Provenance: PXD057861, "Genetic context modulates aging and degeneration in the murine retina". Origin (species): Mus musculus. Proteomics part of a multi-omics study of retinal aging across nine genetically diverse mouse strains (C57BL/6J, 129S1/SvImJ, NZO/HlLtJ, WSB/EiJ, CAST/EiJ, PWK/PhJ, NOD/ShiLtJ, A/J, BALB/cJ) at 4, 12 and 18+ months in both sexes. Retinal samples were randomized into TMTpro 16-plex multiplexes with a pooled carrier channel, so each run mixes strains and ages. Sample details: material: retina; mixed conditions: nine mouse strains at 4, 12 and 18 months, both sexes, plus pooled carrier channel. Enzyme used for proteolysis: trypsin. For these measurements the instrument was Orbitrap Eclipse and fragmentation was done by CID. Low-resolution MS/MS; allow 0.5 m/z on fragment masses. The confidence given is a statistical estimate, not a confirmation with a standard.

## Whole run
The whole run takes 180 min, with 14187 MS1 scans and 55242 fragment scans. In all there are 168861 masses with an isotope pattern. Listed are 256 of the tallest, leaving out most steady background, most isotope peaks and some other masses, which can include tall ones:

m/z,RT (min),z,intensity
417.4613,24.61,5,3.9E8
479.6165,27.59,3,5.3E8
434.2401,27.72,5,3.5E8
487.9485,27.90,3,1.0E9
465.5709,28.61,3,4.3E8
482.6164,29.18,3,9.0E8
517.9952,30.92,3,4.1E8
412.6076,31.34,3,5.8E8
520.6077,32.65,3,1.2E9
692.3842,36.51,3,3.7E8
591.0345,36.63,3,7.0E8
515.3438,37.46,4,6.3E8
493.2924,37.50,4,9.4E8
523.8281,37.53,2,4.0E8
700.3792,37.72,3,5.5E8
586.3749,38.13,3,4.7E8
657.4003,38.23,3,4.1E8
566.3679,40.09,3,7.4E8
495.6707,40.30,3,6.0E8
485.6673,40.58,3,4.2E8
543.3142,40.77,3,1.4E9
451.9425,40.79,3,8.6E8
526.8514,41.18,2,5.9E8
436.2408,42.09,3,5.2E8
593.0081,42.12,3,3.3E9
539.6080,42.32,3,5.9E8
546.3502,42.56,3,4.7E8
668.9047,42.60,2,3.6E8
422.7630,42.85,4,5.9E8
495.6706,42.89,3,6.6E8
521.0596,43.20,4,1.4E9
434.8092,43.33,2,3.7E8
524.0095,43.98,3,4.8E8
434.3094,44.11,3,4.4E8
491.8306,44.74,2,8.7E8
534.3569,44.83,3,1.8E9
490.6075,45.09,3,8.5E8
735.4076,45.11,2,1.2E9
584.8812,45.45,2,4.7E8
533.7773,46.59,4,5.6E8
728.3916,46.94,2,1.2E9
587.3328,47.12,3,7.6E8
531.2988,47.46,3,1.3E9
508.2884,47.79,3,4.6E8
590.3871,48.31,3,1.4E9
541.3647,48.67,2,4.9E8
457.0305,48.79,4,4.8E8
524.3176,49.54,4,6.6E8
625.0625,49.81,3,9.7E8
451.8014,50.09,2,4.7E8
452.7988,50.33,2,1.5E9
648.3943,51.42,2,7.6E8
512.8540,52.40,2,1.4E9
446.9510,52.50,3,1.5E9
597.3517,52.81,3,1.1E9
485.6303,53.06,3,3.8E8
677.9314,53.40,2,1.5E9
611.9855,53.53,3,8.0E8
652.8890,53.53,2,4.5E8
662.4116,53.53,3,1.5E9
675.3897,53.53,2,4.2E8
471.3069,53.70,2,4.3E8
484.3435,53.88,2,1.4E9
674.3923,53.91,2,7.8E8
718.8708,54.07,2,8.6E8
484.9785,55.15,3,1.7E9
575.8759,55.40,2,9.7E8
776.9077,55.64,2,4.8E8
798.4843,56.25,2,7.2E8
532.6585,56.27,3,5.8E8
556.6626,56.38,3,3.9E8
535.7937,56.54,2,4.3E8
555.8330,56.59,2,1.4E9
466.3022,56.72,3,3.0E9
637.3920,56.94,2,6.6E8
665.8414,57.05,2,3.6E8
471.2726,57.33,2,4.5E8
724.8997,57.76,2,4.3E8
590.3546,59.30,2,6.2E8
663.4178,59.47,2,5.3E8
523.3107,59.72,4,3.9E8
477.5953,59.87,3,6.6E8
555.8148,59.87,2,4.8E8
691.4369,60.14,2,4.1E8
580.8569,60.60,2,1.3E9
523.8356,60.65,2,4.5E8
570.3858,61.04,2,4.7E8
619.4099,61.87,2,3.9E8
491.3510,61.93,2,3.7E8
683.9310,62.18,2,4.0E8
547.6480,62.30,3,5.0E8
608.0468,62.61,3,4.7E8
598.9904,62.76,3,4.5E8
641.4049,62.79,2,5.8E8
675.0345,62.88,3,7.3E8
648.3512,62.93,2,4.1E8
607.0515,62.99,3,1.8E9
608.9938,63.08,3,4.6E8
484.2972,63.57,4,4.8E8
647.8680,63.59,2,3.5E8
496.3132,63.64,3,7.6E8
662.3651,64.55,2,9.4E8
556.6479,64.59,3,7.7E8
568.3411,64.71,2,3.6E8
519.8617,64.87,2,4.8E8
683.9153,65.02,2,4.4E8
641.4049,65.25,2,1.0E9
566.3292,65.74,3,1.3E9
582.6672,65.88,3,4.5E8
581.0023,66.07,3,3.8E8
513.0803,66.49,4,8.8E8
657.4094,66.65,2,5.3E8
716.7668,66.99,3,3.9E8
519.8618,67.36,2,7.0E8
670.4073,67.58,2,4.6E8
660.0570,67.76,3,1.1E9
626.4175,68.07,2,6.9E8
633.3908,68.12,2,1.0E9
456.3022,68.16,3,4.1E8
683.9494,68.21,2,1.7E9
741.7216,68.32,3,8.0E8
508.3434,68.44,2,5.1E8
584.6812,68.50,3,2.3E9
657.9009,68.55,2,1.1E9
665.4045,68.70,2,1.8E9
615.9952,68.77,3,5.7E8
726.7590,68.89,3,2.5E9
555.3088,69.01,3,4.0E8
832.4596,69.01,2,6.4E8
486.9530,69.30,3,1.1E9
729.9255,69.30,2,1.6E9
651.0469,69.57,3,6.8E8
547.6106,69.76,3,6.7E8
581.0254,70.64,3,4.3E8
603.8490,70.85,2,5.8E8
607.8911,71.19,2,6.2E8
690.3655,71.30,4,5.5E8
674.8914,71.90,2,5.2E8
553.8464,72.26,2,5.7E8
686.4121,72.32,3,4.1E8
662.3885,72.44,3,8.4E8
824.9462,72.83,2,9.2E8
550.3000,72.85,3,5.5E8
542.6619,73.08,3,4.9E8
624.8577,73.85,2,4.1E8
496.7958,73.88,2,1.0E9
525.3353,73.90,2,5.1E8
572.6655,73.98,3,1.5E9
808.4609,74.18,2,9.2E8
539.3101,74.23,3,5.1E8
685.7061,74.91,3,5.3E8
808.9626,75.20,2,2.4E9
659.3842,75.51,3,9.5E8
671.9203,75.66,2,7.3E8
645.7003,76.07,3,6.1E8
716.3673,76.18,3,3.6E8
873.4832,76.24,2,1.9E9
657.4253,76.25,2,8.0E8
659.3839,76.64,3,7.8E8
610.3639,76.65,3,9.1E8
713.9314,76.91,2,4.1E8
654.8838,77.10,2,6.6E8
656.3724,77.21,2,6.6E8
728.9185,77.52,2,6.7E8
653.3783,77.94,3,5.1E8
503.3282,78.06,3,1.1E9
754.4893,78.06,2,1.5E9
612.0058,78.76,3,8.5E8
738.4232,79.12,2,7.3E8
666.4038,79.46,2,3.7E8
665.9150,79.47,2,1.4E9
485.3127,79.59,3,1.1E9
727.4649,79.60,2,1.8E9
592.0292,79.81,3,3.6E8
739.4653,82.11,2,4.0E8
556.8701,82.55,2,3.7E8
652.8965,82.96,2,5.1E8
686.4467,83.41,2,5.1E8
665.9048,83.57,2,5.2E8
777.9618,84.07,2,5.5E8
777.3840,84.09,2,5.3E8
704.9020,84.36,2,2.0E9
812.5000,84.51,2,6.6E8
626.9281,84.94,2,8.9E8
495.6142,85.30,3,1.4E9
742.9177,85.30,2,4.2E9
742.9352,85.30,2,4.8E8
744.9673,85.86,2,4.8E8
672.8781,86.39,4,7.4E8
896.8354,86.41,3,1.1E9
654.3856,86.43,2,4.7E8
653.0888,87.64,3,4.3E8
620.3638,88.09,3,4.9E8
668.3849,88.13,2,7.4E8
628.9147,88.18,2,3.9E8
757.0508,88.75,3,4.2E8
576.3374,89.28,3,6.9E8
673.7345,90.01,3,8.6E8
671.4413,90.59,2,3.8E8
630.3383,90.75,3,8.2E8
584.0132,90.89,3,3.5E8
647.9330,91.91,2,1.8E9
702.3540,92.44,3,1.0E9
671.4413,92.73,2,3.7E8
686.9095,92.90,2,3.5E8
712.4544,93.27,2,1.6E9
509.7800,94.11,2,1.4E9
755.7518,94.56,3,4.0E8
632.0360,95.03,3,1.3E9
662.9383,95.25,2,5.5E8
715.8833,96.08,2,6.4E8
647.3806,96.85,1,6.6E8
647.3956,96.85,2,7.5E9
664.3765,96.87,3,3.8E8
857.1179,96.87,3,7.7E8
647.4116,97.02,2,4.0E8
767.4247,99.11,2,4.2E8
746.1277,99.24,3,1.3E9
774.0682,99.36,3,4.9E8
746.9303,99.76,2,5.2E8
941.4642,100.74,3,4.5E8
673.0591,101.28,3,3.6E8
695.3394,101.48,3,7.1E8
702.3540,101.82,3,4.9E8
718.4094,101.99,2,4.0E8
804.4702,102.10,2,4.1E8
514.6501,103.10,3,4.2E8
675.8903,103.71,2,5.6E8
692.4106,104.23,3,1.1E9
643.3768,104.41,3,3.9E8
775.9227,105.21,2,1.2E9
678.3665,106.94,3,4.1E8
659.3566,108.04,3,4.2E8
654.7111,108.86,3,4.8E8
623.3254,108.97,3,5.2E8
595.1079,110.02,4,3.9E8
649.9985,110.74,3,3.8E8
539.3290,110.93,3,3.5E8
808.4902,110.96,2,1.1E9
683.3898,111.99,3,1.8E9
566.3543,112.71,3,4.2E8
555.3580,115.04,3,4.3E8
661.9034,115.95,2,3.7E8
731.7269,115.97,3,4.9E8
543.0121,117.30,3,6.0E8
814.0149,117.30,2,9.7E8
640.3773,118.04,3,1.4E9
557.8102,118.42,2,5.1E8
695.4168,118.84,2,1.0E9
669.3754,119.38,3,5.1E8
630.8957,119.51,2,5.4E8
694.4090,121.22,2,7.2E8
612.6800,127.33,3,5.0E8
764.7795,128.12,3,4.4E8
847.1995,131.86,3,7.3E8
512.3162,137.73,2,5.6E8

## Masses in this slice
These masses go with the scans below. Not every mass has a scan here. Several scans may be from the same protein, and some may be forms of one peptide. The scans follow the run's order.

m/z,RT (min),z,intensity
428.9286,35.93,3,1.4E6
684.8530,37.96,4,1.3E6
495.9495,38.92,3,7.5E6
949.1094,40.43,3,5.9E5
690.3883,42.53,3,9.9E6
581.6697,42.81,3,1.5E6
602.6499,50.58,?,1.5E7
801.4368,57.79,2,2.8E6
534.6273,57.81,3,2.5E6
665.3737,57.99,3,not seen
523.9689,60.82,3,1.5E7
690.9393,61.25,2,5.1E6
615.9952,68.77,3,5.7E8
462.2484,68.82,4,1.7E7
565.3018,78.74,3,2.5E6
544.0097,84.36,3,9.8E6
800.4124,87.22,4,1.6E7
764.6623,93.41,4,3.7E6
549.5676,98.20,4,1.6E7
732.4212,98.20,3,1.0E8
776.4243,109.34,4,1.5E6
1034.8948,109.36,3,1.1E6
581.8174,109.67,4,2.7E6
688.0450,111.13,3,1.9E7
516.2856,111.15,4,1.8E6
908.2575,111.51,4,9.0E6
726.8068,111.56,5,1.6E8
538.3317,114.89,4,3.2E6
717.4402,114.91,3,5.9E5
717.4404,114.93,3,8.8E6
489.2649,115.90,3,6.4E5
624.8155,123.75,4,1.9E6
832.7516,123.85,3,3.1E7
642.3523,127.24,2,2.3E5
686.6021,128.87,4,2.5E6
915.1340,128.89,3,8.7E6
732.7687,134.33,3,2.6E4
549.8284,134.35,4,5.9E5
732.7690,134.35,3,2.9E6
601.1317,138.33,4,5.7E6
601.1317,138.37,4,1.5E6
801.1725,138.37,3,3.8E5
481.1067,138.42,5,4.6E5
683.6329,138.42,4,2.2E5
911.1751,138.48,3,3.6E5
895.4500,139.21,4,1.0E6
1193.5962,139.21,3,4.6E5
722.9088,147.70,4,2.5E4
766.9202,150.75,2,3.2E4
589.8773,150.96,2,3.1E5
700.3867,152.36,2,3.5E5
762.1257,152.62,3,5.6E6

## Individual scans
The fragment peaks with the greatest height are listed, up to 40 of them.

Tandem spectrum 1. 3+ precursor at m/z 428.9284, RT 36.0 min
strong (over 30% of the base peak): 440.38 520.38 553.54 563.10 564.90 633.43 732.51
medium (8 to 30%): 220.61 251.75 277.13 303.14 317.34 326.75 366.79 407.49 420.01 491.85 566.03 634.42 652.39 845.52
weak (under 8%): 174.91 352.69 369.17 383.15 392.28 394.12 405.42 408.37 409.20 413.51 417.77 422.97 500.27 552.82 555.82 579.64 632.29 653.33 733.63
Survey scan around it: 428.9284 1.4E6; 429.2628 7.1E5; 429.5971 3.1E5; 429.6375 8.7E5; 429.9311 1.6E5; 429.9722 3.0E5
Peaks accounted for:
y3(2+): 220.61
y4(2+): 277.13
y2: 303.14
b3(2+): 317.34
y5(2+): 326.75
b4(2+): 366.79
y6(2+): 383.15
b1: 392.28
y3: 440.38
b6(2+): 491.85
b2: 520.38
y4: 553.54
b7(2+): 555.82
b3: 633.43
b3 13C: 634.42
y5: 652.39
y5 13C: 653.33
b4: 732.51
b4 13C: 733.63
b5: 845.52
Putative IDs:
#1 (tmtpro)-SQLVIHQR 0.99
Source protein: Zinc finger protein 37 (Zfp37, P17141)

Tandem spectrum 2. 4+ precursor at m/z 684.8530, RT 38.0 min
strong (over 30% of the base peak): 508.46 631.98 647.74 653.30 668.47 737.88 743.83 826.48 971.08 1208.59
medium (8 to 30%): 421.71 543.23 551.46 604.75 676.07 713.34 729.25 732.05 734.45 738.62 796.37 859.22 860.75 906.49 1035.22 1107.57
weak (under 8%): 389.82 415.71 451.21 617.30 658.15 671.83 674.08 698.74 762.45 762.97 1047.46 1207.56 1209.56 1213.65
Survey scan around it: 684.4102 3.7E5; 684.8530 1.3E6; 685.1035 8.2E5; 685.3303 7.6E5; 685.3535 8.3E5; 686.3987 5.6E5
Peaks accounted for:
b5(2+): 415.71
y1: 451.21
y2: 508.46
b2 or y6(2+): 543.23
b9(3+): 551.46
b10(3+): 604.75
b6(2+): 631.98
b11(3+): 647.74
y3: 668.47
y12(3+): 698.74
y9-H2O(2+) or y9-NH3(2+): 729.25
y13(3+): 732.05
y9(2+): 737.88
b13(3+): 743.83
b14(3+): 762.97
y4: 796.37
b9(2+): 826.48
b10(2+): 906.49
b11(2+): 971.08
b12(2+): 1035.22
y12(2+): 1047.46
Putative IDs:
#1 (tmtpro)-THTGEK(tmtpro)PYEC(cam)EQC(cam)GK(tmtpro) 0.99
Source protein: Zinc finger protein 37 (Zfp37, P17141) (or a close relative)

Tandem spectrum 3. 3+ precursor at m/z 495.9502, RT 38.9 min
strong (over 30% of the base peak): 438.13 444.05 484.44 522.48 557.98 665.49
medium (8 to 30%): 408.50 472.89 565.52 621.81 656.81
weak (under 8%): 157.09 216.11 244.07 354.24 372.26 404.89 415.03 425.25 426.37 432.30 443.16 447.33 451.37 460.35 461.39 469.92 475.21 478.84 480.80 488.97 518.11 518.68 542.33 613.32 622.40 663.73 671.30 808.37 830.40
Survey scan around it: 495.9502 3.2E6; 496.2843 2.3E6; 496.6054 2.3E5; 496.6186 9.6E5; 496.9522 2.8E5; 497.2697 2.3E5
Peaks accounted for:
b2: 157.09
a3: 216.11
b3: 244.07
b4-H2O: 354.24
b4: 372.26
b8(2+): 404.89
y4(2+): 408.50
b5-H2O: 425.25
b5: 443.16
y9(3+): 444.05
y1: 451.37
b9(2+): 461.39
y5(2+): 472.89
y6(2+): 522.48
b6: 542.33
y7(2+): 557.98
y2: 565.52
y8(2+): 621.81
y9-NH3(2+) or y9-H2O(2+): 656.81
y9(2+): 665.49
b7: 671.30
b8: 808.37
Putative IDs:
#1 GVSQAVEHINK(tmtpro) 0.99
Source protein: Alpha-enolase (Eno1, P17182)

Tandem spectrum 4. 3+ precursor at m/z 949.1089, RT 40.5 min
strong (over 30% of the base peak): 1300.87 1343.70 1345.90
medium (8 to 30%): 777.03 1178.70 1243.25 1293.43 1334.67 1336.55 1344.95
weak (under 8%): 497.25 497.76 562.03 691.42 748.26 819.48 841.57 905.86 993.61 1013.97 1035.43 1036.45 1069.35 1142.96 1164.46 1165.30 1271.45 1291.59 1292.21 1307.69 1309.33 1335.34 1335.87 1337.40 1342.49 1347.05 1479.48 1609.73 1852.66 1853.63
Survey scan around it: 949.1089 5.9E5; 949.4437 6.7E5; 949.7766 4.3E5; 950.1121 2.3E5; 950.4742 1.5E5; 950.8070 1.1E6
Peaks accounted for:
y6(2+): 497.25
b4: 691.42
y10(2+): 748.26
y11(2+): 777.03
b5: 819.48
y12(2+): 841.57
y13(2+): 905.86
y6: 993.61
y15(2+): 1013.97
b7: 1035.43
b8: 1164.46
b8 13C: 1165.30
b16(2+): 1178.70
b17(2+): 1243.25
b18-H2O(2+): 1291.59
b9: 1293.43
b18(2+): 1300.87
b19(2+): 1336.55
b11: 1479.48
b14: 1852.66
b14 13C: 1853.63
Putative IDs:
#1 (tmtpro)-GEAEQSEEEGEEEDK(tmtpro)AEDAR 0.99
Source protein: Microtubule-associated protein 1B (Map1b, P14873)

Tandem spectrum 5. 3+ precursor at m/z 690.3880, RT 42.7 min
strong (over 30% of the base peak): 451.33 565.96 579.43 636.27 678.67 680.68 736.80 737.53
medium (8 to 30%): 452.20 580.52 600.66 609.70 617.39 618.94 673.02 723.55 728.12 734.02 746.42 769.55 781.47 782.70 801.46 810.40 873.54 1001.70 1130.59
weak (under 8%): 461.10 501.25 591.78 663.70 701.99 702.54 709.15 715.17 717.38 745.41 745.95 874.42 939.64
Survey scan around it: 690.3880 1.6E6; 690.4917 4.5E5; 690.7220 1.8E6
Peaks accounted for:
y1: 451.33
y1 13C: 452.20
b7(2+): 501.25
b8(2+): 565.96
y2: 579.43
y2 13C: 580.52
b9(2+): 609.70
b4: 617.39
b12-H2O(2+): 736.80
b5: 745.41
b12(2+): 745.95
y4: 781.47
b13(2+): 810.40
b6: 873.54
y6: 939.64
b7: 1001.70
b8: 1130.59
Putative IDs:
#1 (tmtpro)-AVAAQQQESATTQK(tmtpro) 0.99
Source protein: Short-wave-sensitive opsin 1 (Opn1sw, P51491)

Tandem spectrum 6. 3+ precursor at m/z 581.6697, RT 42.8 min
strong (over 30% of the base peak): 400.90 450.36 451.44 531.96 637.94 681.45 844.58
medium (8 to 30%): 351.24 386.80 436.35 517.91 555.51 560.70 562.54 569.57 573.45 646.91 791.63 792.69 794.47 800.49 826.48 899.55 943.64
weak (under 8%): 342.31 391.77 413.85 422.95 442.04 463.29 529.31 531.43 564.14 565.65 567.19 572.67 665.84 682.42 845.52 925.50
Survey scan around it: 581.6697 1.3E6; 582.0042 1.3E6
Peaks accounted for:
b4(2+): 351.24
b5-H2O(2+): 391.77
b5(2+): 400.90
y4(2+): 422.95
b6(2+): 450.36
y5-H2O(2+): 463.29
b2: 529.31
b7(2+): 531.96
b8-H2O(2+): 573.45
b9-H2O(2+): 637.94
b9(2+): 646.91
y3: 681.45
y3 13C: 682.42
b5: 800.49
y4-H2O: 826.48
y4: 844.58
y4 13C: 845.52
b6: 899.55
y5: 943.64
Putative IDs:
#1 (tmtpro)-SHTAVVYTEK(tmtpro) 0.99
Source protein: Host cell factor 1 (Hcfc1, Q61191)

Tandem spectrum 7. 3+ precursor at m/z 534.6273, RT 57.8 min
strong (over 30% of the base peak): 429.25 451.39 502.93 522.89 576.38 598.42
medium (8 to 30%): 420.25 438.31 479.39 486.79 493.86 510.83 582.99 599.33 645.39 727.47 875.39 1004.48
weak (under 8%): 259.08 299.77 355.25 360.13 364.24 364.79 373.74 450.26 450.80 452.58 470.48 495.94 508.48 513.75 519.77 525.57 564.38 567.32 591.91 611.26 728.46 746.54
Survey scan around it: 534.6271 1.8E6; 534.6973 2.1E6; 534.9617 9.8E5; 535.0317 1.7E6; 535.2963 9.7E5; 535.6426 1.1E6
Peaks accounted for:
y2(2+): 299.77
y3(2+): 364.24
b4(2+): 373.74
b1: 420.25
b5(2+): 438.31
y1: 451.39
y1 13C: 452.58
y5-H2O(2+): 470.48
y5(2+): 479.39
b6-H2O(2+): 493.86
b6(2+): 502.93
b7-H2O(2+): 567.32
b7(2+): 576.38
y7-H2O(2+): 582.99
y7(2+): 591.91
y2: 598.42
y2 13C: 599.33
b3: 645.39
y3: 727.47
b4: 746.54
b5: 875.39
b6: 1004.48
Putative IDs:
#1 (tmtpro)-DPQTEEFK(tmtpro) 0.99
Source protein: 17S U2 SnRNP complex component HTATSF1 (Htatsf1, Q8BGC0)

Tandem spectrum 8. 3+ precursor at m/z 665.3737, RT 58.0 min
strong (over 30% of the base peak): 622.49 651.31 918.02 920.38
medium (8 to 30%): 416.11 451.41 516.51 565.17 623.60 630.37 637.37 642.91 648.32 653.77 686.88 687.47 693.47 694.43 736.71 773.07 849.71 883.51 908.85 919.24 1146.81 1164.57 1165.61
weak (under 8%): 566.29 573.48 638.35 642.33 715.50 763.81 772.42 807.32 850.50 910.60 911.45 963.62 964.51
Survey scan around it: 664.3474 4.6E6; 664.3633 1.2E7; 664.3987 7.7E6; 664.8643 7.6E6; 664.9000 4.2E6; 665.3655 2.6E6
Peaks accounted for:
y5(2+): 416.11
y1: 451.41
y8(2+): 516.51
y9(2+): 573.48
y3: 622.49
y3 13C: 623.60
b3: 637.37
b3 13C: 638.35
b10-H2O(2+): 642.33
b10(2+): 651.31
b11(2+): 686.88
y4: 693.47
y4 13C: 694.43
b12(2+): 715.50
y12(2+) or b4: 736.71
b13(2+): 772.42
b5: 849.71
b6: 963.62
b9: 1164.57
Putative IDs:
#1 (tmtpro)-AFNVINGGSHAGNK(tmtpro) 0.99
Source protein: Alpha-enolase (Eno1, P17182) (or a close relative)

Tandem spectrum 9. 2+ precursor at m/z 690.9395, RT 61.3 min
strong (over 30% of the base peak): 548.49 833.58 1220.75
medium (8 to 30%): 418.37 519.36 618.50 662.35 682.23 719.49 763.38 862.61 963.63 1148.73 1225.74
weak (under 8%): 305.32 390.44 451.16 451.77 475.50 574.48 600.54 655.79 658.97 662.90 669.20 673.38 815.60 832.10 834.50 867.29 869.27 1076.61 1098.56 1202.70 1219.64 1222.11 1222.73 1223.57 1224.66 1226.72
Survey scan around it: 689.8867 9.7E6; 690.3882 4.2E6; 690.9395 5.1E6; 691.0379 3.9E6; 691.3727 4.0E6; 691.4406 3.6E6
Peaks accounted for:
a1: 390.44
b1: 418.37
b2: 519.36
y2: 548.49
b3-H2O: 600.54
b3: 618.50
y3: 662.35
p-H2O(2+): 682.23
b4: 719.49
y4: 763.38
b5-H2O: 815.60
b5: 833.58
b5 13C: 834.50
y5: 862.61
y6: 963.63
Putative IDs:
#1 (tmtpro)-LTVTNPK(tmtpro) 0.99
Source protein: Alpha-enolase (Eno1, P17182) (or a close relative)

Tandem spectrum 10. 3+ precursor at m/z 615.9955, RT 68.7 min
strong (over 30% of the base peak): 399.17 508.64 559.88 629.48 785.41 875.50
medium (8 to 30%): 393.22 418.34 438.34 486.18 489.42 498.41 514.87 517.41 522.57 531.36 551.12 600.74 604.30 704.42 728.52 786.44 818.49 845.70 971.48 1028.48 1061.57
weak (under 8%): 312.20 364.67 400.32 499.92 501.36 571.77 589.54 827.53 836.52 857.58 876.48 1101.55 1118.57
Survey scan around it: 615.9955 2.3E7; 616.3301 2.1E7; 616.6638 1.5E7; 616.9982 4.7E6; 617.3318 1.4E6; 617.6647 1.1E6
Peaks accounted for:
y2: 312.20
y6(2+): 364.67
y7(2+): 393.22
y3: 399.17
y3 13C: 400.32
b1: 418.34
b6(2+): 438.34
y8(2+): 486.18
b2: 489.42
y4: 498.41
y9(2+): 514.87
b7-H2O(2+): 522.57
b7(2+): 531.36
b8(2+): 559.88
y10(2+): 571.77
a3: 589.54
y5: 629.48
b4: 704.42
y6: 728.52
y7: 785.41
y7 13C: 786.44
b5: 818.49
b13-H2O(2+): 827.53
b13(2+): 836.52
b6-H2O: 857.58
b6: 875.50
b6 13C: 876.48
y8: 971.48
y9: 1028.48
b7: 1061.57
b8-NH3: 1101.55
b8: 1118.57
Putative IDs:
#1 (tmtpro)-LAQSNGWGVMVSHR 0.99
Source protein: Alpha-enolase (Eno1, P17182) (or a close relative)

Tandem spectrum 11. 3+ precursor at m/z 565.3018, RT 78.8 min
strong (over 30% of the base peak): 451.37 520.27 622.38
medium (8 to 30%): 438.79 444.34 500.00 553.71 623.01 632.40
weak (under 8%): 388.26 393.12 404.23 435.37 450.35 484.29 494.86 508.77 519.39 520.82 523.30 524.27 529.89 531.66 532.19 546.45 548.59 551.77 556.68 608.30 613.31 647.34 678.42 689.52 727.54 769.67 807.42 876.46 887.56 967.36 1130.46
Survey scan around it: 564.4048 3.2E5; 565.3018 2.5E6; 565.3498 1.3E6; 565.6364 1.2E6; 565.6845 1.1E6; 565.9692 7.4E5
Peaks accounted for:
b5(2+): 404.23
y4(2+): 444.34
y1: 451.37
b6(2+): 484.29
y5(2+): 524.27
y2-H2O: 546.45
b8-H2O(2+): 613.31
b8(2+): 622.38
b4: 647.34
y3: 727.54
b5: 807.42
y4: 887.56
b6: 967.36
b7: 1130.46
Putative IDs:
#1 (tmtpro)-GDGLC(cam)C(cam)YLK(tmtpro) 0.99
Source protein: 17S U2 SnRNP complex component HTATSF1 (Htatsf1, Q8BGC0)

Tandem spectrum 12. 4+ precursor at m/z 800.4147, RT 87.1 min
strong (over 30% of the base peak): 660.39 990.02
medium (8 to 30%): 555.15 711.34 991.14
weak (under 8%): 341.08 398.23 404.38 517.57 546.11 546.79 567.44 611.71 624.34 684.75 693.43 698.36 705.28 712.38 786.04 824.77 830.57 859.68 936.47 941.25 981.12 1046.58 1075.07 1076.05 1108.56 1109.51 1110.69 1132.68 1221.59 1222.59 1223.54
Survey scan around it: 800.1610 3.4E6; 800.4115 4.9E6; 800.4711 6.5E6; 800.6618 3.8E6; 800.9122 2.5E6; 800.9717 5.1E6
Peaks accounted for:
b1: 404.38
y5: 517.57
b8(2+): 555.15
y17(3+): 660.39
b4: 711.34
b4 13C: 712.38
b8: 1108.56
b8 13C: 1109.51
b9: 1221.59
Putative IDs:
#1 (tmtpro)-VYGSPQDGIPYLTHPLC(cam)HQDVVSVGR 0.90
Source protein: Probable thioesterase PNKD (Pnkd, Q69ZP3)

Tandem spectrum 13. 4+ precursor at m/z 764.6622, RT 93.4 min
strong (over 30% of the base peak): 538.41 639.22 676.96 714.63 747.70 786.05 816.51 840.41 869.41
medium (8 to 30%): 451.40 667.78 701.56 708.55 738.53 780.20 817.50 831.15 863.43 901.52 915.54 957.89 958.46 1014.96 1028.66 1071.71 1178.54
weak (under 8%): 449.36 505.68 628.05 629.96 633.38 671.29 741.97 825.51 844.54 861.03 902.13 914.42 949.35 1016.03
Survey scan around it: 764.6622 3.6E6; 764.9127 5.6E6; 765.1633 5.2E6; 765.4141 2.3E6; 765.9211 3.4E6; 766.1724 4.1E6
Peaks accounted for:
y1: 451.40
y2: 538.41
b8(2+): 628.05
y14(3+) or b14(3+): 639.22
b15(3+): 676.96
y3: 701.56
b16(3+): 714.63
b17(3+): 747.70
b18(3+): 786.05
y4: 816.51
y4 13C: 817.50
y19(3+): 831.15
b19(3+): 840.41
y12(2+): 844.54
b12(2+): 861.03
b20(3+): 869.41
y13(2+): 901.52
b5: 914.42
y5: 915.54
b14(2+) or y14(2+): 957.89
y15(2+) or b15(2+): 1014.96
y6: 1028.66
b18(2+): 1178.54
Putative IDs:
#1 (tmtpro)-FNNFSLNLNTNHGHILVDYSK(tmtpro) 0.99
Source protein: Glucose-6-phosphate isomerase (Gpi, P06745)

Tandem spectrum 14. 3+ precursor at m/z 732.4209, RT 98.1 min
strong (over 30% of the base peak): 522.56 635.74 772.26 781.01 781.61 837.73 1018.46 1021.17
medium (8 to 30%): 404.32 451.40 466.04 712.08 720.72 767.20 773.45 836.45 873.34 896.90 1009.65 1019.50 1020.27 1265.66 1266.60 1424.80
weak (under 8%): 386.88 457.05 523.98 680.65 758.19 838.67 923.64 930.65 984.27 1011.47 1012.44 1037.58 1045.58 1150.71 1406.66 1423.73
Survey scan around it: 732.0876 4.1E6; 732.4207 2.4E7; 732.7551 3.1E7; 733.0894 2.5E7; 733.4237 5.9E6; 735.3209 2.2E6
Peaks accounted for:
b1: 404.32
y1: 451.40
y6(2+): 466.04
y2: 522.56
y3: 635.74
y10(2+): 680.65
y4: 772.26
y4 13C: 773.45
b11(2+): 781.01
b4: 836.45
b12(2+): 837.73
y5 or b13(2+): 873.34
y13(2+): 896.90
b5: 923.64
y6: 930.65
a6: 1009.65
b6: 1037.58
y7: 1045.58
b7: 1150.71
b8: 1265.66
b8 13C: 1266.60
b10-NH3: 1406.66
b10: 1423.73
Putative IDs:
#1 (tmtpro)-VWFVSNIDGTHIAK(tmtpro) 0.99
Source protein: Glucose-6-phosphate isomerase (Gpi, P06745)

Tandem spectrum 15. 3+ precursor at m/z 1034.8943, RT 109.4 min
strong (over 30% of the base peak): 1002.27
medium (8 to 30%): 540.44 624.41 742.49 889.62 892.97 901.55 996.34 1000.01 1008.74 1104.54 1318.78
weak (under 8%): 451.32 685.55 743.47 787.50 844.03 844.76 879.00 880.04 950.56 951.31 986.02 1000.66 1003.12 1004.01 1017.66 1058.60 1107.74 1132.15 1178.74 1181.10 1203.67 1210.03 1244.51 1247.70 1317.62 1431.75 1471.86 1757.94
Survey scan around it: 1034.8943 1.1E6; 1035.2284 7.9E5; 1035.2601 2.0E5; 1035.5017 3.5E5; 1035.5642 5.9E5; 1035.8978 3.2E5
Peaks accounted for:
y1: 451.32
b5(2+): 540.44
b7-H3PO4(2+): 624.41
y3: 685.55
y4: 742.49
y4 13C: 743.47
b10-H3PO4(2+): 787.50
b11-H3PO4(2+): 844.03
y5 or b3-H2O: 889.62
b11(2+): 892.97
b12-H3PO4(2+): 901.55
b12(2+): 950.56
b13(2+): 1000.01
p-H3PO4(3+): 1002.27
y6: 1017.66
b15-H3PO4(2+): 1058.60
y7: 1104.54
b15(2+): 1107.74
b16-H3PO4(2+): 1132.15
b6: 1178.74
b16(2+): 1181.10
y8: 1203.67
b7-H3PO4: 1247.70
y9: 1318.78
y10: 1431.75
y13: 1757.94
Putative IDs:
#1 (tmtpro)-K(tmtpro)LGGDVS(ph)PTQIDVSQFGSFK(tmtpro) 0.98
Source protein: Microtubule-associated protein 1B (Map1b, P14873)

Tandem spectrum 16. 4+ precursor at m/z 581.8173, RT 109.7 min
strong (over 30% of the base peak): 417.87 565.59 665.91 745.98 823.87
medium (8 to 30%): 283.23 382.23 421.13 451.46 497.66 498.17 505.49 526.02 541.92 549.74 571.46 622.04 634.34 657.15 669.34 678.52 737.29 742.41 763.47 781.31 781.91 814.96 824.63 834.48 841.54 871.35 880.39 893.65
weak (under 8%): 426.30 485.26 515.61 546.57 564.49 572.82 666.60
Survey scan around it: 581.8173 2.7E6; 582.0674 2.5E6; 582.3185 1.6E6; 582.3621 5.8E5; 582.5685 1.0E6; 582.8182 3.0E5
Peaks accounted for:
y2(2+): 283.23
b5(2+): 417.87
y1: 451.46
y5(2+): 485.26
b2: 505.49
y6(2+): 541.92
y2: 565.59
b7(2+): 571.46
b8(2+): 622.04
b3: 634.34
y8-H2O(2+): 657.15
y8(2+): 665.91
y3: 678.52
b10(2+): 742.41
y9(2+): 745.98
b4: 763.47
y10(2+): 781.91
b11-H2O(2+): 814.96
b11(2+): 823.87
b5: 834.48
y4: 841.54
Putative IDs:
#1 (tmtpro)-SIEEAC(cam)FTLQYLNK(tmtpro) 0.99
Source protein: Microtubule-associated protein 1B (Map1b, P14873)

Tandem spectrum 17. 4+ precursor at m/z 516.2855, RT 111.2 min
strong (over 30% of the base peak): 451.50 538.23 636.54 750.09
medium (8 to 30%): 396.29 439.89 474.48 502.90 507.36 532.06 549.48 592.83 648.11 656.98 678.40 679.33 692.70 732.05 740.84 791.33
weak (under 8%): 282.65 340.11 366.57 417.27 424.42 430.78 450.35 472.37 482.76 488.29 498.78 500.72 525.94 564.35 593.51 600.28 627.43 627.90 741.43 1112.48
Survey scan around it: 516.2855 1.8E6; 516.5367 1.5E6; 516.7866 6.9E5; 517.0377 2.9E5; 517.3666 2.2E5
Peaks accounted for:
b4(2+): 396.29
b5(2+): 439.89
y1: 451.50
b6-H2O(2+): 474.48
y7(2+): 549.48
y2: 564.35
y8(2+): 592.83
b8(2+): 600.28
y9-H2O(2+): 627.43
y9(2+): 636.54
b9(2+): 656.98
b3: 678.40
y10(2+) or b10(2+): 692.70
b11-H2O(2+): 740.84
b11(2+): 750.09
b4: 791.33
b7: 1112.48
Putative IDs:
#1 (tmtpro)-EEDLSSFSIADLK(tmtpro) 0.99
Source protein: Leukotriene A-4 hydrolase (Lta4h, P24527)

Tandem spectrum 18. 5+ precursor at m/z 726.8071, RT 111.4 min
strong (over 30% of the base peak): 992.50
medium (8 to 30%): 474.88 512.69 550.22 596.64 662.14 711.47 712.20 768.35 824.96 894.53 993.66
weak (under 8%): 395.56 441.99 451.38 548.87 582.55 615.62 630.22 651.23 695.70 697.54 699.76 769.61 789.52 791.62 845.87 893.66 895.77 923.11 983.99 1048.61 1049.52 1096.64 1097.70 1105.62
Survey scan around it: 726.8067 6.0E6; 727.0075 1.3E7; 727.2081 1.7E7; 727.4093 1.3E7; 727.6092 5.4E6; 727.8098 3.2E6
Peaks accounted for:
b8(2+): 548.87
y15(3+): 596.64
y10(2+): 630.22
b10(2+) or y17(3+): 662.14
y18(3+): 699.76
b11(2+): 711.47
b12(2+): 768.35
b13(2+): 824.96
y17(2+): 992.50
Putative IDs:
#1 (tmtpro)-HIADLAGNPEVILPVPAFNVINGGSHAGNK(tmtpro) 0.90
Source protein: Alpha-enolase (Eno1, P17182)

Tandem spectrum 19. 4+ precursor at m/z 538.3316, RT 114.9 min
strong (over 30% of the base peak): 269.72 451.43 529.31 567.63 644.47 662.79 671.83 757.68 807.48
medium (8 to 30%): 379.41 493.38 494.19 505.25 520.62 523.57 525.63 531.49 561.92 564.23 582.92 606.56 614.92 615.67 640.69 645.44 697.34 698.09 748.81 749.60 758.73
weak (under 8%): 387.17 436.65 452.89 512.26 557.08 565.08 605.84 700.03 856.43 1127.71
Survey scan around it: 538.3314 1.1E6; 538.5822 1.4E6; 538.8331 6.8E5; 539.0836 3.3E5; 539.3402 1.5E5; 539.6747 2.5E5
Peaks accounted for:
y2(2+): 269.72
b4(2+): 379.41
b5(2+): 436.65
y1: 451.43
b6(2+): 493.38
y7(2+): 512.26
b7(2+): 529.31
b2: 531.49
b9-H2O(2+): 605.84
b9(2+): 614.92
y10(2+): 640.69
b3: 644.47
b3 13C: 645.44
b10-H2O(2+): 662.79
b10(2+): 671.83
y11(2+): 697.34
b11(2+): 700.03
b12-H2O(2+): 748.81
b4 or b12(2+): 757.68
b13(2+): 807.48
b8: 1127.71
Putative IDs:
#1 (tmtpro)-LLLINNAATLGDVSK(tmtpro) 0.99
Source protein: Sepiapterin reductase (Spr, Q64105)

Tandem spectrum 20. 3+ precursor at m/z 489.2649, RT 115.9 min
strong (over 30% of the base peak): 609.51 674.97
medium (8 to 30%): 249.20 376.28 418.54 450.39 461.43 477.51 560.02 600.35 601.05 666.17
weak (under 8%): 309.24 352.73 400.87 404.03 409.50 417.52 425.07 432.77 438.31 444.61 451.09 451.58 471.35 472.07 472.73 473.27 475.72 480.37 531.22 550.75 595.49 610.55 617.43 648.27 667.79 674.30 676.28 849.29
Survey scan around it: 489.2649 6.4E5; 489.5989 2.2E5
Compared with scan 10, this peptide measures about 380.19 Da lighter. Shared peaks include that scan's b1, b6(2+) and b8(2+). Shifted by that mass: that scan's y5 to 249.20 (y2 here), y9 to 648.27 (y6 here).
Peaks accounted for:
y2: 249.20
b5-H2O(2+): 400.87
b1: 418.54
b6(2+): 438.31
a2: 461.43
b8(2+): 560.02
b3-NH3 or b9-H2O(2+): 600.35
b9(2+): 609.51
b3: 617.43
y6: 648.27
b10-H2O(2+): 666.17
b10(2+): 674.97
y8: 849.29
Putative IDs:
#1 (tmtpro)-LAQSNGWGVMV 0.90
Source protein: Alpha-enolase (Eno1, P17182) (or a close relative)

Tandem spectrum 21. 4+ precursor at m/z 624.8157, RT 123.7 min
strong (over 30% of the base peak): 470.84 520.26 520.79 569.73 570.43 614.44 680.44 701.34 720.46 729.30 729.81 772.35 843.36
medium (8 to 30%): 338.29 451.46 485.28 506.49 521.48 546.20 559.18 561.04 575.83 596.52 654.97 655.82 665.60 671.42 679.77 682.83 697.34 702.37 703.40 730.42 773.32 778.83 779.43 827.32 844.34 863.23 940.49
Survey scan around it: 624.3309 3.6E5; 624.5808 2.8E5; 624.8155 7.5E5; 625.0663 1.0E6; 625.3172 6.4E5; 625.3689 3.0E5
Peaks accounted for:
y2: 338.29
y3: 485.28
y4: 614.44
b10(2+): 654.97
y12(2+): 679.77
b4: 697.34
y5: 701.34
y5 13C: 702.37
b11(2+): 720.46
y13(2+): 729.81
y6: 772.35
y6 13C: 773.32
y14(2+): 778.83
b13(2+): 827.32
y7: 843.36
y7 13C: 844.34
b14(2+): 863.23
b6: 940.49
Putative IDs:
#1 (tmtpro)-AGYTDQVVIGMDVAASEFYR 0.99
Source protein: Alpha-enolase (Eno1, P17182)

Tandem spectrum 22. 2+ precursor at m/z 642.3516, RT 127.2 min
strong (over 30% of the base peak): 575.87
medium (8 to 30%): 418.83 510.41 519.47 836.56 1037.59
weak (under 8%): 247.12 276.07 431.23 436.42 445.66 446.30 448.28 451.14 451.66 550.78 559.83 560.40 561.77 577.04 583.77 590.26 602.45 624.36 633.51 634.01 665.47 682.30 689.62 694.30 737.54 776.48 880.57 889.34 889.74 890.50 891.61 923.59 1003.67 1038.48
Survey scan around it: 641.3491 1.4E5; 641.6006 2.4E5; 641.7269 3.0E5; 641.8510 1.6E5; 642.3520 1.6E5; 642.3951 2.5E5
Relative to scan 14, the neutral mass is about 911.55 Da lighter. Shared peaks include scan 14's b4, b5 and b6.
Peaks accounted for:
y2: 247.12
y4-NH3: 431.23
y4: 448.28
p-H2O(2+): 633.51
y6: 694.30
b3: 737.54
b4: 836.56
b5: 923.59
b6: 1037.59
b6 13C: 1038.48
Putative IDs:
#1 (tmtpro)-VWFVSNID 0.99
Source protein: Glucose-6-phosphate isomerase (Gpi, P06745)

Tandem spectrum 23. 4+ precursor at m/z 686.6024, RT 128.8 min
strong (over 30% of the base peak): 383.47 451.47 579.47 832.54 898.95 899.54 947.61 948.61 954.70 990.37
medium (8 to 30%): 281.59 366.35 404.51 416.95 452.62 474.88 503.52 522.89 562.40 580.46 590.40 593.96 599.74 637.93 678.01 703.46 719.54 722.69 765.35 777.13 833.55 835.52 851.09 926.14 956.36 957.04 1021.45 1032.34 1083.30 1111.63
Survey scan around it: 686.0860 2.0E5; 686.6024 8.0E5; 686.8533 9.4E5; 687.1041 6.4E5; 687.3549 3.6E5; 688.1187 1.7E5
Peaks accounted for:
y3(2+): 383.47
b5(2+): 416.95
y1: 451.47
y1 13C: 452.62
b2: 503.52
a3 or y2-NH3: 562.40
y2: 579.47
y2 13C: 580.46
b3: 590.40
b4: 703.46
y9(2+): 719.54
y3: 765.35
y10(2+): 777.13
b5: 832.54
b5 13C: 833.55
y12(2+): 898.95
b13(2+): 926.14
b6: 947.61
b14(2+): 954.70
y13(2+): 956.36
b15(2+): 990.37
y14(2+): 1021.45
b16(2+): 1083.30
Putative IDs:
#1 (tmtpro)-VVSIEDPFDQDDWGAWQK(tmtpro) 0.99
Source protein: Alpha-enolase (Eno1, P17182)

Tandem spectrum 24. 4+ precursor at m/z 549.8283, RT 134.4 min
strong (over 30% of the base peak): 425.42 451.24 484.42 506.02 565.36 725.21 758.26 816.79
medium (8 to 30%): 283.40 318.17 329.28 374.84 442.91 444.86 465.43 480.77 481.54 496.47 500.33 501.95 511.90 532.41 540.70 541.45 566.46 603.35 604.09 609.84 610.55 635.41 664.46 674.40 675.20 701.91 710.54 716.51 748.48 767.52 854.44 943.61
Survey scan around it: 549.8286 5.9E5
Peaks accounted for:
y2(2+): 283.40
b5(2+): 425.42
y1: 451.24
y6(2+): 496.47
y2: 565.36
y2 13C: 566.46
b8(2+): 603.35
y8(2+): 609.84
b3: 635.41
y3: 664.46
y9(2+): 674.40
b10(2+): 710.54
y10(2+): 725.21
b4: 748.48
b11-H2O(2+): 758.26
b12(2+): 816.79
Putative IDs:
#1 (tmtpro)-VAC(cam)ITEQVLTLVNK(tmtpro) 0.99
Source protein: Dolichyl-diphosphooligosaccharide--protein glycosyltransferase subunit 1 (Rpn1, Q91YQ5)

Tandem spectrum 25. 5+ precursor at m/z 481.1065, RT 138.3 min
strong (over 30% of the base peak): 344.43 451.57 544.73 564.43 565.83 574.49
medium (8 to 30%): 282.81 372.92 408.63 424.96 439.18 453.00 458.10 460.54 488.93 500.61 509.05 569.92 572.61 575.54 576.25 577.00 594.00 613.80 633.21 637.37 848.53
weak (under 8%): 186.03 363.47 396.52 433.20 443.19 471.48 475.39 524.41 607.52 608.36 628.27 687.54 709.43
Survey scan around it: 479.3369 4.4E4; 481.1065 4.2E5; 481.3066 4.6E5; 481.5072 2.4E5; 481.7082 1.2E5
Peaks accounted for:
y2(2+): 282.81
b4(2+): 344.43
b5(2+): 372.92
y1: 451.57
b2: 475.39
b9(2+): 509.05
y7(2+): 544.73
y2: 564.43
b10(2+): 565.83
b3: 574.49
b3 13C: 575.54
b11(2+): 594.00
y9(2+): 637.37
b4: 687.54
Putative IDs:
#1 (tmtpro)-VAVLGASGGIGQPLSLLLK(tmtpro) 0.99
Source protein: Malate dehydrogenase, mitochondrial (Mdh2, P08249)

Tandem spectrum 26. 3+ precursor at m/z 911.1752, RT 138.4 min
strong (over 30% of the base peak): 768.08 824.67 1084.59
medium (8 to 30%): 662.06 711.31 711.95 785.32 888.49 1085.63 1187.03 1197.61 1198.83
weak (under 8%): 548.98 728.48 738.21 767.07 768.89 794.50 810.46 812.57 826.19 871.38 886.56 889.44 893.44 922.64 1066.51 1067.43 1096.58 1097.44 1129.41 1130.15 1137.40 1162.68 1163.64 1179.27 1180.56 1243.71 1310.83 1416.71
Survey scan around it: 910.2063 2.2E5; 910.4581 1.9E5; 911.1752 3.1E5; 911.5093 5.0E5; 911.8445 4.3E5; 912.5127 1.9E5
Relative to scan 18, the neutral mass is about 898.50 Da lighter. Recurring here: scan 18's b8(2+), b11(2+), b12(2+) and b13(2+).
Peaks accounted for:
b8(2+): 548.98
b10(2+): 662.06
b11(2+): 711.31
b12(2+): 768.08
b13(2+): 824.67
y9-NH3: 871.38
y9: 888.49
y9 13C: 889.44
b15(2+): 922.64
y11-H2O: 1066.51
y11: 1084.59
y11 13C: 1085.63
b8: 1096.58
b19(2+): 1137.40
b20(2+): 1187.03
y12: 1197.61
y13: 1310.83
Putative IDs:
#1 (tmtpro)-HIADLAGNPEVILPVPAFNVINGG 0.90
Source protein: Alpha-enolase (Eno1, P17182)

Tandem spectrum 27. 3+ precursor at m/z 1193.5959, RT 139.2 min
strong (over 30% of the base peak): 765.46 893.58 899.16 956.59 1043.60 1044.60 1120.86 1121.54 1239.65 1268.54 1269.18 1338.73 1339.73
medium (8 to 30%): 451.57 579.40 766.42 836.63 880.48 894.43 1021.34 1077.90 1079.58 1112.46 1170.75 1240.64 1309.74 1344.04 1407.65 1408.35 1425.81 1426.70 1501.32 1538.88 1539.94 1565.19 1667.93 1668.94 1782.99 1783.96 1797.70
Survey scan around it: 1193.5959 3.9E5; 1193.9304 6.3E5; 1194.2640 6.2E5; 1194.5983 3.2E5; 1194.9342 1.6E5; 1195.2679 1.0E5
Against scan 23, the neutral mass is about 835.39 Da heavier. Recurring here: that scan's y2, y3, y12(2+), y13(2+) and y14(2+). Moved by the same mass: scan 23's b2 to 1338.73 (b9 here), b3 to 1425.81 (b10 here), b4 to 1538.88 (b11 here), b5 to 1667.93 (b12 here), b6 to 1782.99 (b13 here).
Peaks accounted for:
y2: 579.40
y3: 765.46
y4: 836.63
b5: 880.48
y5: 893.58
y5 13C: 894.43
y12(2+): 899.16
y13(2+): 956.59
y14(2+): 1021.34
b6: 1043.60
b6 13C: 1044.60
y15(2+): 1077.90
y6: 1079.58
y16(2+): 1120.86
y17(2+): 1170.75
b8: 1239.65
b8 13C: 1240.64
y19(2+): 1268.54
y8: 1309.74
b9: 1338.73
b9 13C: 1339.73
b20(2+): 1344.04
b22(2+) or y21(2+): 1407.65
b10: 1425.81
b10 13C: 1426.70
b11: 1538.88
b11 13C: 1539.94
b24(2+): 1565.19
b12: 1667.93
b12 13C: 1668.94
b13: 1782.99
b13 13C: 1783.96
Putative IDs:
#1 (tmtpro)-SFVQNYPVVSIEDPFDQDDWGAWQK(tmtpro) 0.99
Source protein: Alpha-enolase (Eno1, P17182)

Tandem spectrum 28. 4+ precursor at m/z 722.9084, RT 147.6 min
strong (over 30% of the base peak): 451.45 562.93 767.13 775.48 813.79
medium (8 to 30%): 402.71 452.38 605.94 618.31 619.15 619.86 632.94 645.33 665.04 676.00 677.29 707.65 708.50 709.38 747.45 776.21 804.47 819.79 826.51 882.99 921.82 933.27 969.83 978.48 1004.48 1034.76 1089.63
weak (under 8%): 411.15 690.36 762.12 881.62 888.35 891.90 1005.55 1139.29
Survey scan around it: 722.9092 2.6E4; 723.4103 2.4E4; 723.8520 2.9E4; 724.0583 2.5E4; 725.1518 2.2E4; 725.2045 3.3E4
Peaks accounted for:
y4(2+): 411.15
y1: 451.45
y1 13C: 452.38
b8(2+): 562.93
y7(2+): 605.94
b10(2+): 676.00
b12-H2O(2+): 767.13
b12(2+): 776.21
y4-NH3: 804.47
y11(2+): 826.51
b6: 881.62
y12(2+): 882.99
b14(2+): 921.82
b7-NH3 or b15(2+): 978.48
y14(2+): 1004.48
b16(2+): 1034.76
Putative IDs:
#1 (tmtpro)-TTGSTENEILTVQYLLEQIK(tmtpro) 0.90
Source protein: Endoplasmic reticulum metallopeptidase 1 (Ermp1, Q3UVK0)

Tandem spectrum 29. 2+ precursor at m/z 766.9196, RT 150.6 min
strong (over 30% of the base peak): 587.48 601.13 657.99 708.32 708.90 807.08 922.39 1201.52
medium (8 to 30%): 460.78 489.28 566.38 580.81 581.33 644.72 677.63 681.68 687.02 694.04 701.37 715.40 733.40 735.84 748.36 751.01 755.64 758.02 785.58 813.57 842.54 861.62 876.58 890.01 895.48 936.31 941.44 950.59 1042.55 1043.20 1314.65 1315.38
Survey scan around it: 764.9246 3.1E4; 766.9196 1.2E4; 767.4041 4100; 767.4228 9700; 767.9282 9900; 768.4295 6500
Peaks accounted for:
y7: 748.36
p-H2O(2+): 758.02
b4: 785.58
b5: 842.54
y8: 895.48
y9: 1042.55
b8: 1201.52
b9: 1314.65
Putative IDs:
#1 (tmtpro)-SVFFGPDFITV 0.90
Source protein: NFU1 iron-sulfur cluster scaffold homolog, mitochondrial (Nfu1, Q9QZ23)

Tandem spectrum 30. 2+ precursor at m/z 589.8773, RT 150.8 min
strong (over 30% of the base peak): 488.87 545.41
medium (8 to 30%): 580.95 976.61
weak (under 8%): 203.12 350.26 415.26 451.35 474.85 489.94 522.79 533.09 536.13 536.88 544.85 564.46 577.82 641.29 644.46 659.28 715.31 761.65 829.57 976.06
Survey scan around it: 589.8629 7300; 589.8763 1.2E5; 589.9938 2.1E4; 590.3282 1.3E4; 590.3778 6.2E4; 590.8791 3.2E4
Peaks accounted for:
y2: 203.12
y3: 350.26
p-H2O(2+): 580.95
b3: 644.46
b5: 829.57
b6: 976.61
Putative IDs:
#1 (tmtpro)-ILLANFLA 0.90
Source protein: Glucose-6-phosphate isomerase (Gpi, P06745)

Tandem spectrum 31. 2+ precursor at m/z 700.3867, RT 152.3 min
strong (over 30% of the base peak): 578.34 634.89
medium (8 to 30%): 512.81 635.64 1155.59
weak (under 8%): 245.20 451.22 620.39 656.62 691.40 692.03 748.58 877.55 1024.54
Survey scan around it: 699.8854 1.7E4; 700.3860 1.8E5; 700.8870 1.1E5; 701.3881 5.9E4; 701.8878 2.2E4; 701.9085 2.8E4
Peaks accounted for:
y2: 245.20
b3: 620.39
b4: 748.58
b5: 877.55
b6: 1024.54
b7: 1155.59
Putative IDs:
#1 (tmtpro)-LAMQEFMIL 0.90
Source protein: Alpha-enolase (Eno1, P17182) (or a close relative)

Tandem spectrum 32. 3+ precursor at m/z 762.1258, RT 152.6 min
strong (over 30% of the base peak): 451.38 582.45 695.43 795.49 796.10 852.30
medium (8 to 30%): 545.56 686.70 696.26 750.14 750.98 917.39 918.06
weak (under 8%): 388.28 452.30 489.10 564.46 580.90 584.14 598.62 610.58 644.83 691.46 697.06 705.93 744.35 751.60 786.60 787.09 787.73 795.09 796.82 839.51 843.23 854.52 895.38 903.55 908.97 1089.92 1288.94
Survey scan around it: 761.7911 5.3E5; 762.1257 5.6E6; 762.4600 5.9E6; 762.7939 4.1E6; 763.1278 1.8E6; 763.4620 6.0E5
Peaks accounted for:
y1: 451.38
y1 13C: 452.30
b7(2+): 545.56
y2-H2O: 564.46
b8(2+): 580.90
y2: 582.45
y8(2+): 598.62
b10-H2O(2+): 686.70
y3 or b10(2+): 695.43
b11-H2O(2+): 750.98
b12-H2O(2+): 786.60
b12(2+): 795.49
b13-H2O(2+): 843.23
b13(2+): 852.30
b14(2+): 917.39
b7: 1089.92
b9: 1288.94
Putative IDs:
#1 (tmtpro)-ILLANFLAQTEALMK(tmtpro) 0.99
Source protein: Glucose-6-phosphate isomerase (Gpi, P06745)

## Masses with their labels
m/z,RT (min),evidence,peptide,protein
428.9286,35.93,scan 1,(tmtpro)-SQLVIHQR,Zfp37
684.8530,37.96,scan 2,(tmtpro)-THTGEK(tmtpro)PYEC(cam)EQC(cam)GK(tmtpro),Zfp37 (or a close relative)
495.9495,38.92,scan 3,GVSQAVEHINK(tmtpro),Eno1
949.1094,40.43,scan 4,(tmtpro)-GEAEQSEEEGEEEDK(tmtpro)AEDAR,Map1b
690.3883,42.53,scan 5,(tmtpro)-AVAAQQQESATTQK(tmtpro),Opn1sw
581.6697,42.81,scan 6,(tmtpro)-SHTAVVYTEK(tmtpro),Hcfc1
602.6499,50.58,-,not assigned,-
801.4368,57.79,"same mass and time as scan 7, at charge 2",(tmtpro)-DPQTEEFK(tmtpro),Htatsf1
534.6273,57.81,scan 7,(tmtpro)-DPQTEEFK(tmtpro),Htatsf1
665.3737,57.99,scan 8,(tmtpro)-AFNVINGGSHAGNK(tmtpro),Eno1 (or a close relative)
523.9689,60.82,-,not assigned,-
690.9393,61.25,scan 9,(tmtpro)-LTVTNPK(tmtpro),Eno1 (or a close relative)
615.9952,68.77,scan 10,(tmtpro)-LAQSNGWGVMVSHR,Eno1 (or a close relative)
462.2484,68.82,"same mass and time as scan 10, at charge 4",(tmtpro)-LAQSNGWGVMVSHR,Eno1 (or a close relative)
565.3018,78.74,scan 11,(tmtpro)-GDGLC(cam)C(cam)YLK(tmtpro),Htatsf1
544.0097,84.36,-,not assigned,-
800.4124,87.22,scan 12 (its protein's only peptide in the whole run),(tmtpro)-VYGSPQDGIPYLTHPLC(cam)HQDVVSVGR,Pnkd (rests on one peptide)
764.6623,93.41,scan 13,(tmtpro)-FNNFSLNLNTNHGHILVDYSK(tmtpro),Gpi
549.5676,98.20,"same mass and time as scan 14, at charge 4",(tmtpro)-VWFVSNIDGTHIAK(tmtpro),Gpi
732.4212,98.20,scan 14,(tmtpro)-VWFVSNIDGTHIAK(tmtpro),Gpi
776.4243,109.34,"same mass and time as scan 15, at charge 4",(tmtpro)-K(tmtpro)LGGDVS(ph)PTQIDVSQFGSFK(tmtpro),Map1b
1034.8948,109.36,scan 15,(tmtpro)-K(tmtpro)LGGDVS(ph)PTQIDVSQFGSFK(tmtpro),Map1b
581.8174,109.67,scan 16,(tmtpro)-SIEEAC(cam)FTLQYLNK(tmtpro),Map1b
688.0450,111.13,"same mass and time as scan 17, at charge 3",(tmtpro)-EEDLSSFSIADLK(tmtpro),Lta4h
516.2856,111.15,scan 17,(tmtpro)-EEDLSSFSIADLK(tmtpro),Lta4h
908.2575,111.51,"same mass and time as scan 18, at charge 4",(tmtpro)-HIADLAGNPEVILPVPAFNVINGGSHAGNK(tmtpro),Eno1
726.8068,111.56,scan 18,(tmtpro)-HIADLAGNPEVILPVPAFNVINGGSHAGNK(tmtpro),Eno1
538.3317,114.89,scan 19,(tmtpro)-LLLINNAATLGDVSK(tmtpro),Spr
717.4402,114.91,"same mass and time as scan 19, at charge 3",(tmtpro)-LLLINNAATLGDVSK(tmtpro),Spr
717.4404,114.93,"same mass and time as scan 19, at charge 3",(tmtpro)-LLLINNAATLGDVSK(tmtpro),Spr
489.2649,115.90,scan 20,(tmtpro)-LAQSNGWGVMV,Eno1 (or a close relative)
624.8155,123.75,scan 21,(tmtpro)-AGYTDQVVIGMDVAASEFYR,Eno1
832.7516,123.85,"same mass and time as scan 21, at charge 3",(tmtpro)-AGYTDQVVIGMDVAASEFYR,Eno1
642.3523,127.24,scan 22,(tmtpro)-VWFVSNID,Gpi
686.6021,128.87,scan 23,(tmtpro)-VVSIEDPFDQDDWGAWQK(tmtpro),Eno1
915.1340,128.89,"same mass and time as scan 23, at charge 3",(tmtpro)-VVSIEDPFDQDDWGAWQK(tmtpro),Eno1
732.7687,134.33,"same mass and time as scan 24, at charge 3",(tmtpro)-VAC(cam)ITEQVLTLVNK(tmtpro),Rpn1
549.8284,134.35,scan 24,(tmtpro)-VAC(cam)ITEQVLTLVNK(tmtpro),Rpn1
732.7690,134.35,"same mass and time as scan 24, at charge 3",(tmtpro)-VAC(cam)ITEQVLTLVNK(tmtpro),Rpn1
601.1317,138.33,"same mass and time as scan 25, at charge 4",(tmtpro)-VAVLGASGGIGQPLSLLLK(tmtpro),Mdh2
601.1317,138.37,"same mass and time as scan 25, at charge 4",(tmtpro)-VAVLGASGGIGQPLSLLLK(tmtpro),Mdh2
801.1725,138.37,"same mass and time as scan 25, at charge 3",(tmtpro)-VAVLGASGGIGQPLSLLLK(tmtpro),Mdh2
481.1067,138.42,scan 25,(tmtpro)-VAVLGASGGIGQPLSLLLK(tmtpro),Mdh2
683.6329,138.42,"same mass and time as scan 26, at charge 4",(tmtpro)-HIADLAGNPEVILPVPAFNVINGG,Eno1
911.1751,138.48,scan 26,(tmtpro)-HIADLAGNPEVILPVPAFNVINGG,Eno1
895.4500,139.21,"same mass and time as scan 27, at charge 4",(tmtpro)-SFVQNYPVVSIEDPFDQDDWGAWQK(tmtpro),Eno1
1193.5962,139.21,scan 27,(tmtpro)-SFVQNYPVVSIEDPFDQDDWGAWQK(tmtpro),Eno1
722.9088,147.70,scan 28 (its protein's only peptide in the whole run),(tmtpro)-TTGSTENEILTVQYLLEQIK(tmtpro),Ermp1 (rests on one peptide)
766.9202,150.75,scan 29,(tmtpro)-SVFFGPDFITV,Nfu1
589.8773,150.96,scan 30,(tmtpro)-ILLANFLA,Gpi
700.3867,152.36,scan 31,(tmtpro)-LAMQEFMIL,Eno1 (or a close relative)
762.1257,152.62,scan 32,(tmtpro)-ILLANFLAQTEALMK(tmtpro),Gpi

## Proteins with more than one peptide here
- Scans 1 and 2: 2 peptides of Zinc finger protein 37 (Zfp37, P17141). These scans cover residues 304-318 and 548-555 of its 594 residues. 1 of the peptides could also come from a close relative.
- Scans 3, 8, 9, 10, 18, 20, 21, 23, 26, 27 and 31: 11 peptides of Alpha-enolase (Eno1, P17182). These scans cover residues 61-71, 133-171, 234-253, 282-306, 320-326 and 359-372 of its 434 residues. 5 of the peptides could also come from a close relative.
- Scans 4, 15 and 16: 3 peptides of Microtubule-associated protein 1B (Map1b, P14873). These scans cover residues 377-390, 1008-1027 and 1491-1510 of its 2464 residues.
- Scans 7 and 11: 2 peptides of 17S U2 SnRNP complex component HTATSF1 (Htatsf1, Q8BGC0). These scans cover residues 163-170 and 183-191 of its 757 residues.
- Scans 13, 14, 22, 30 and 32: 5 peptides of Glucose-6-phosphate isomerase (Gpi, P06745). These scans cover residues 37-57, 181-194 and 424-438 of its 558 residues.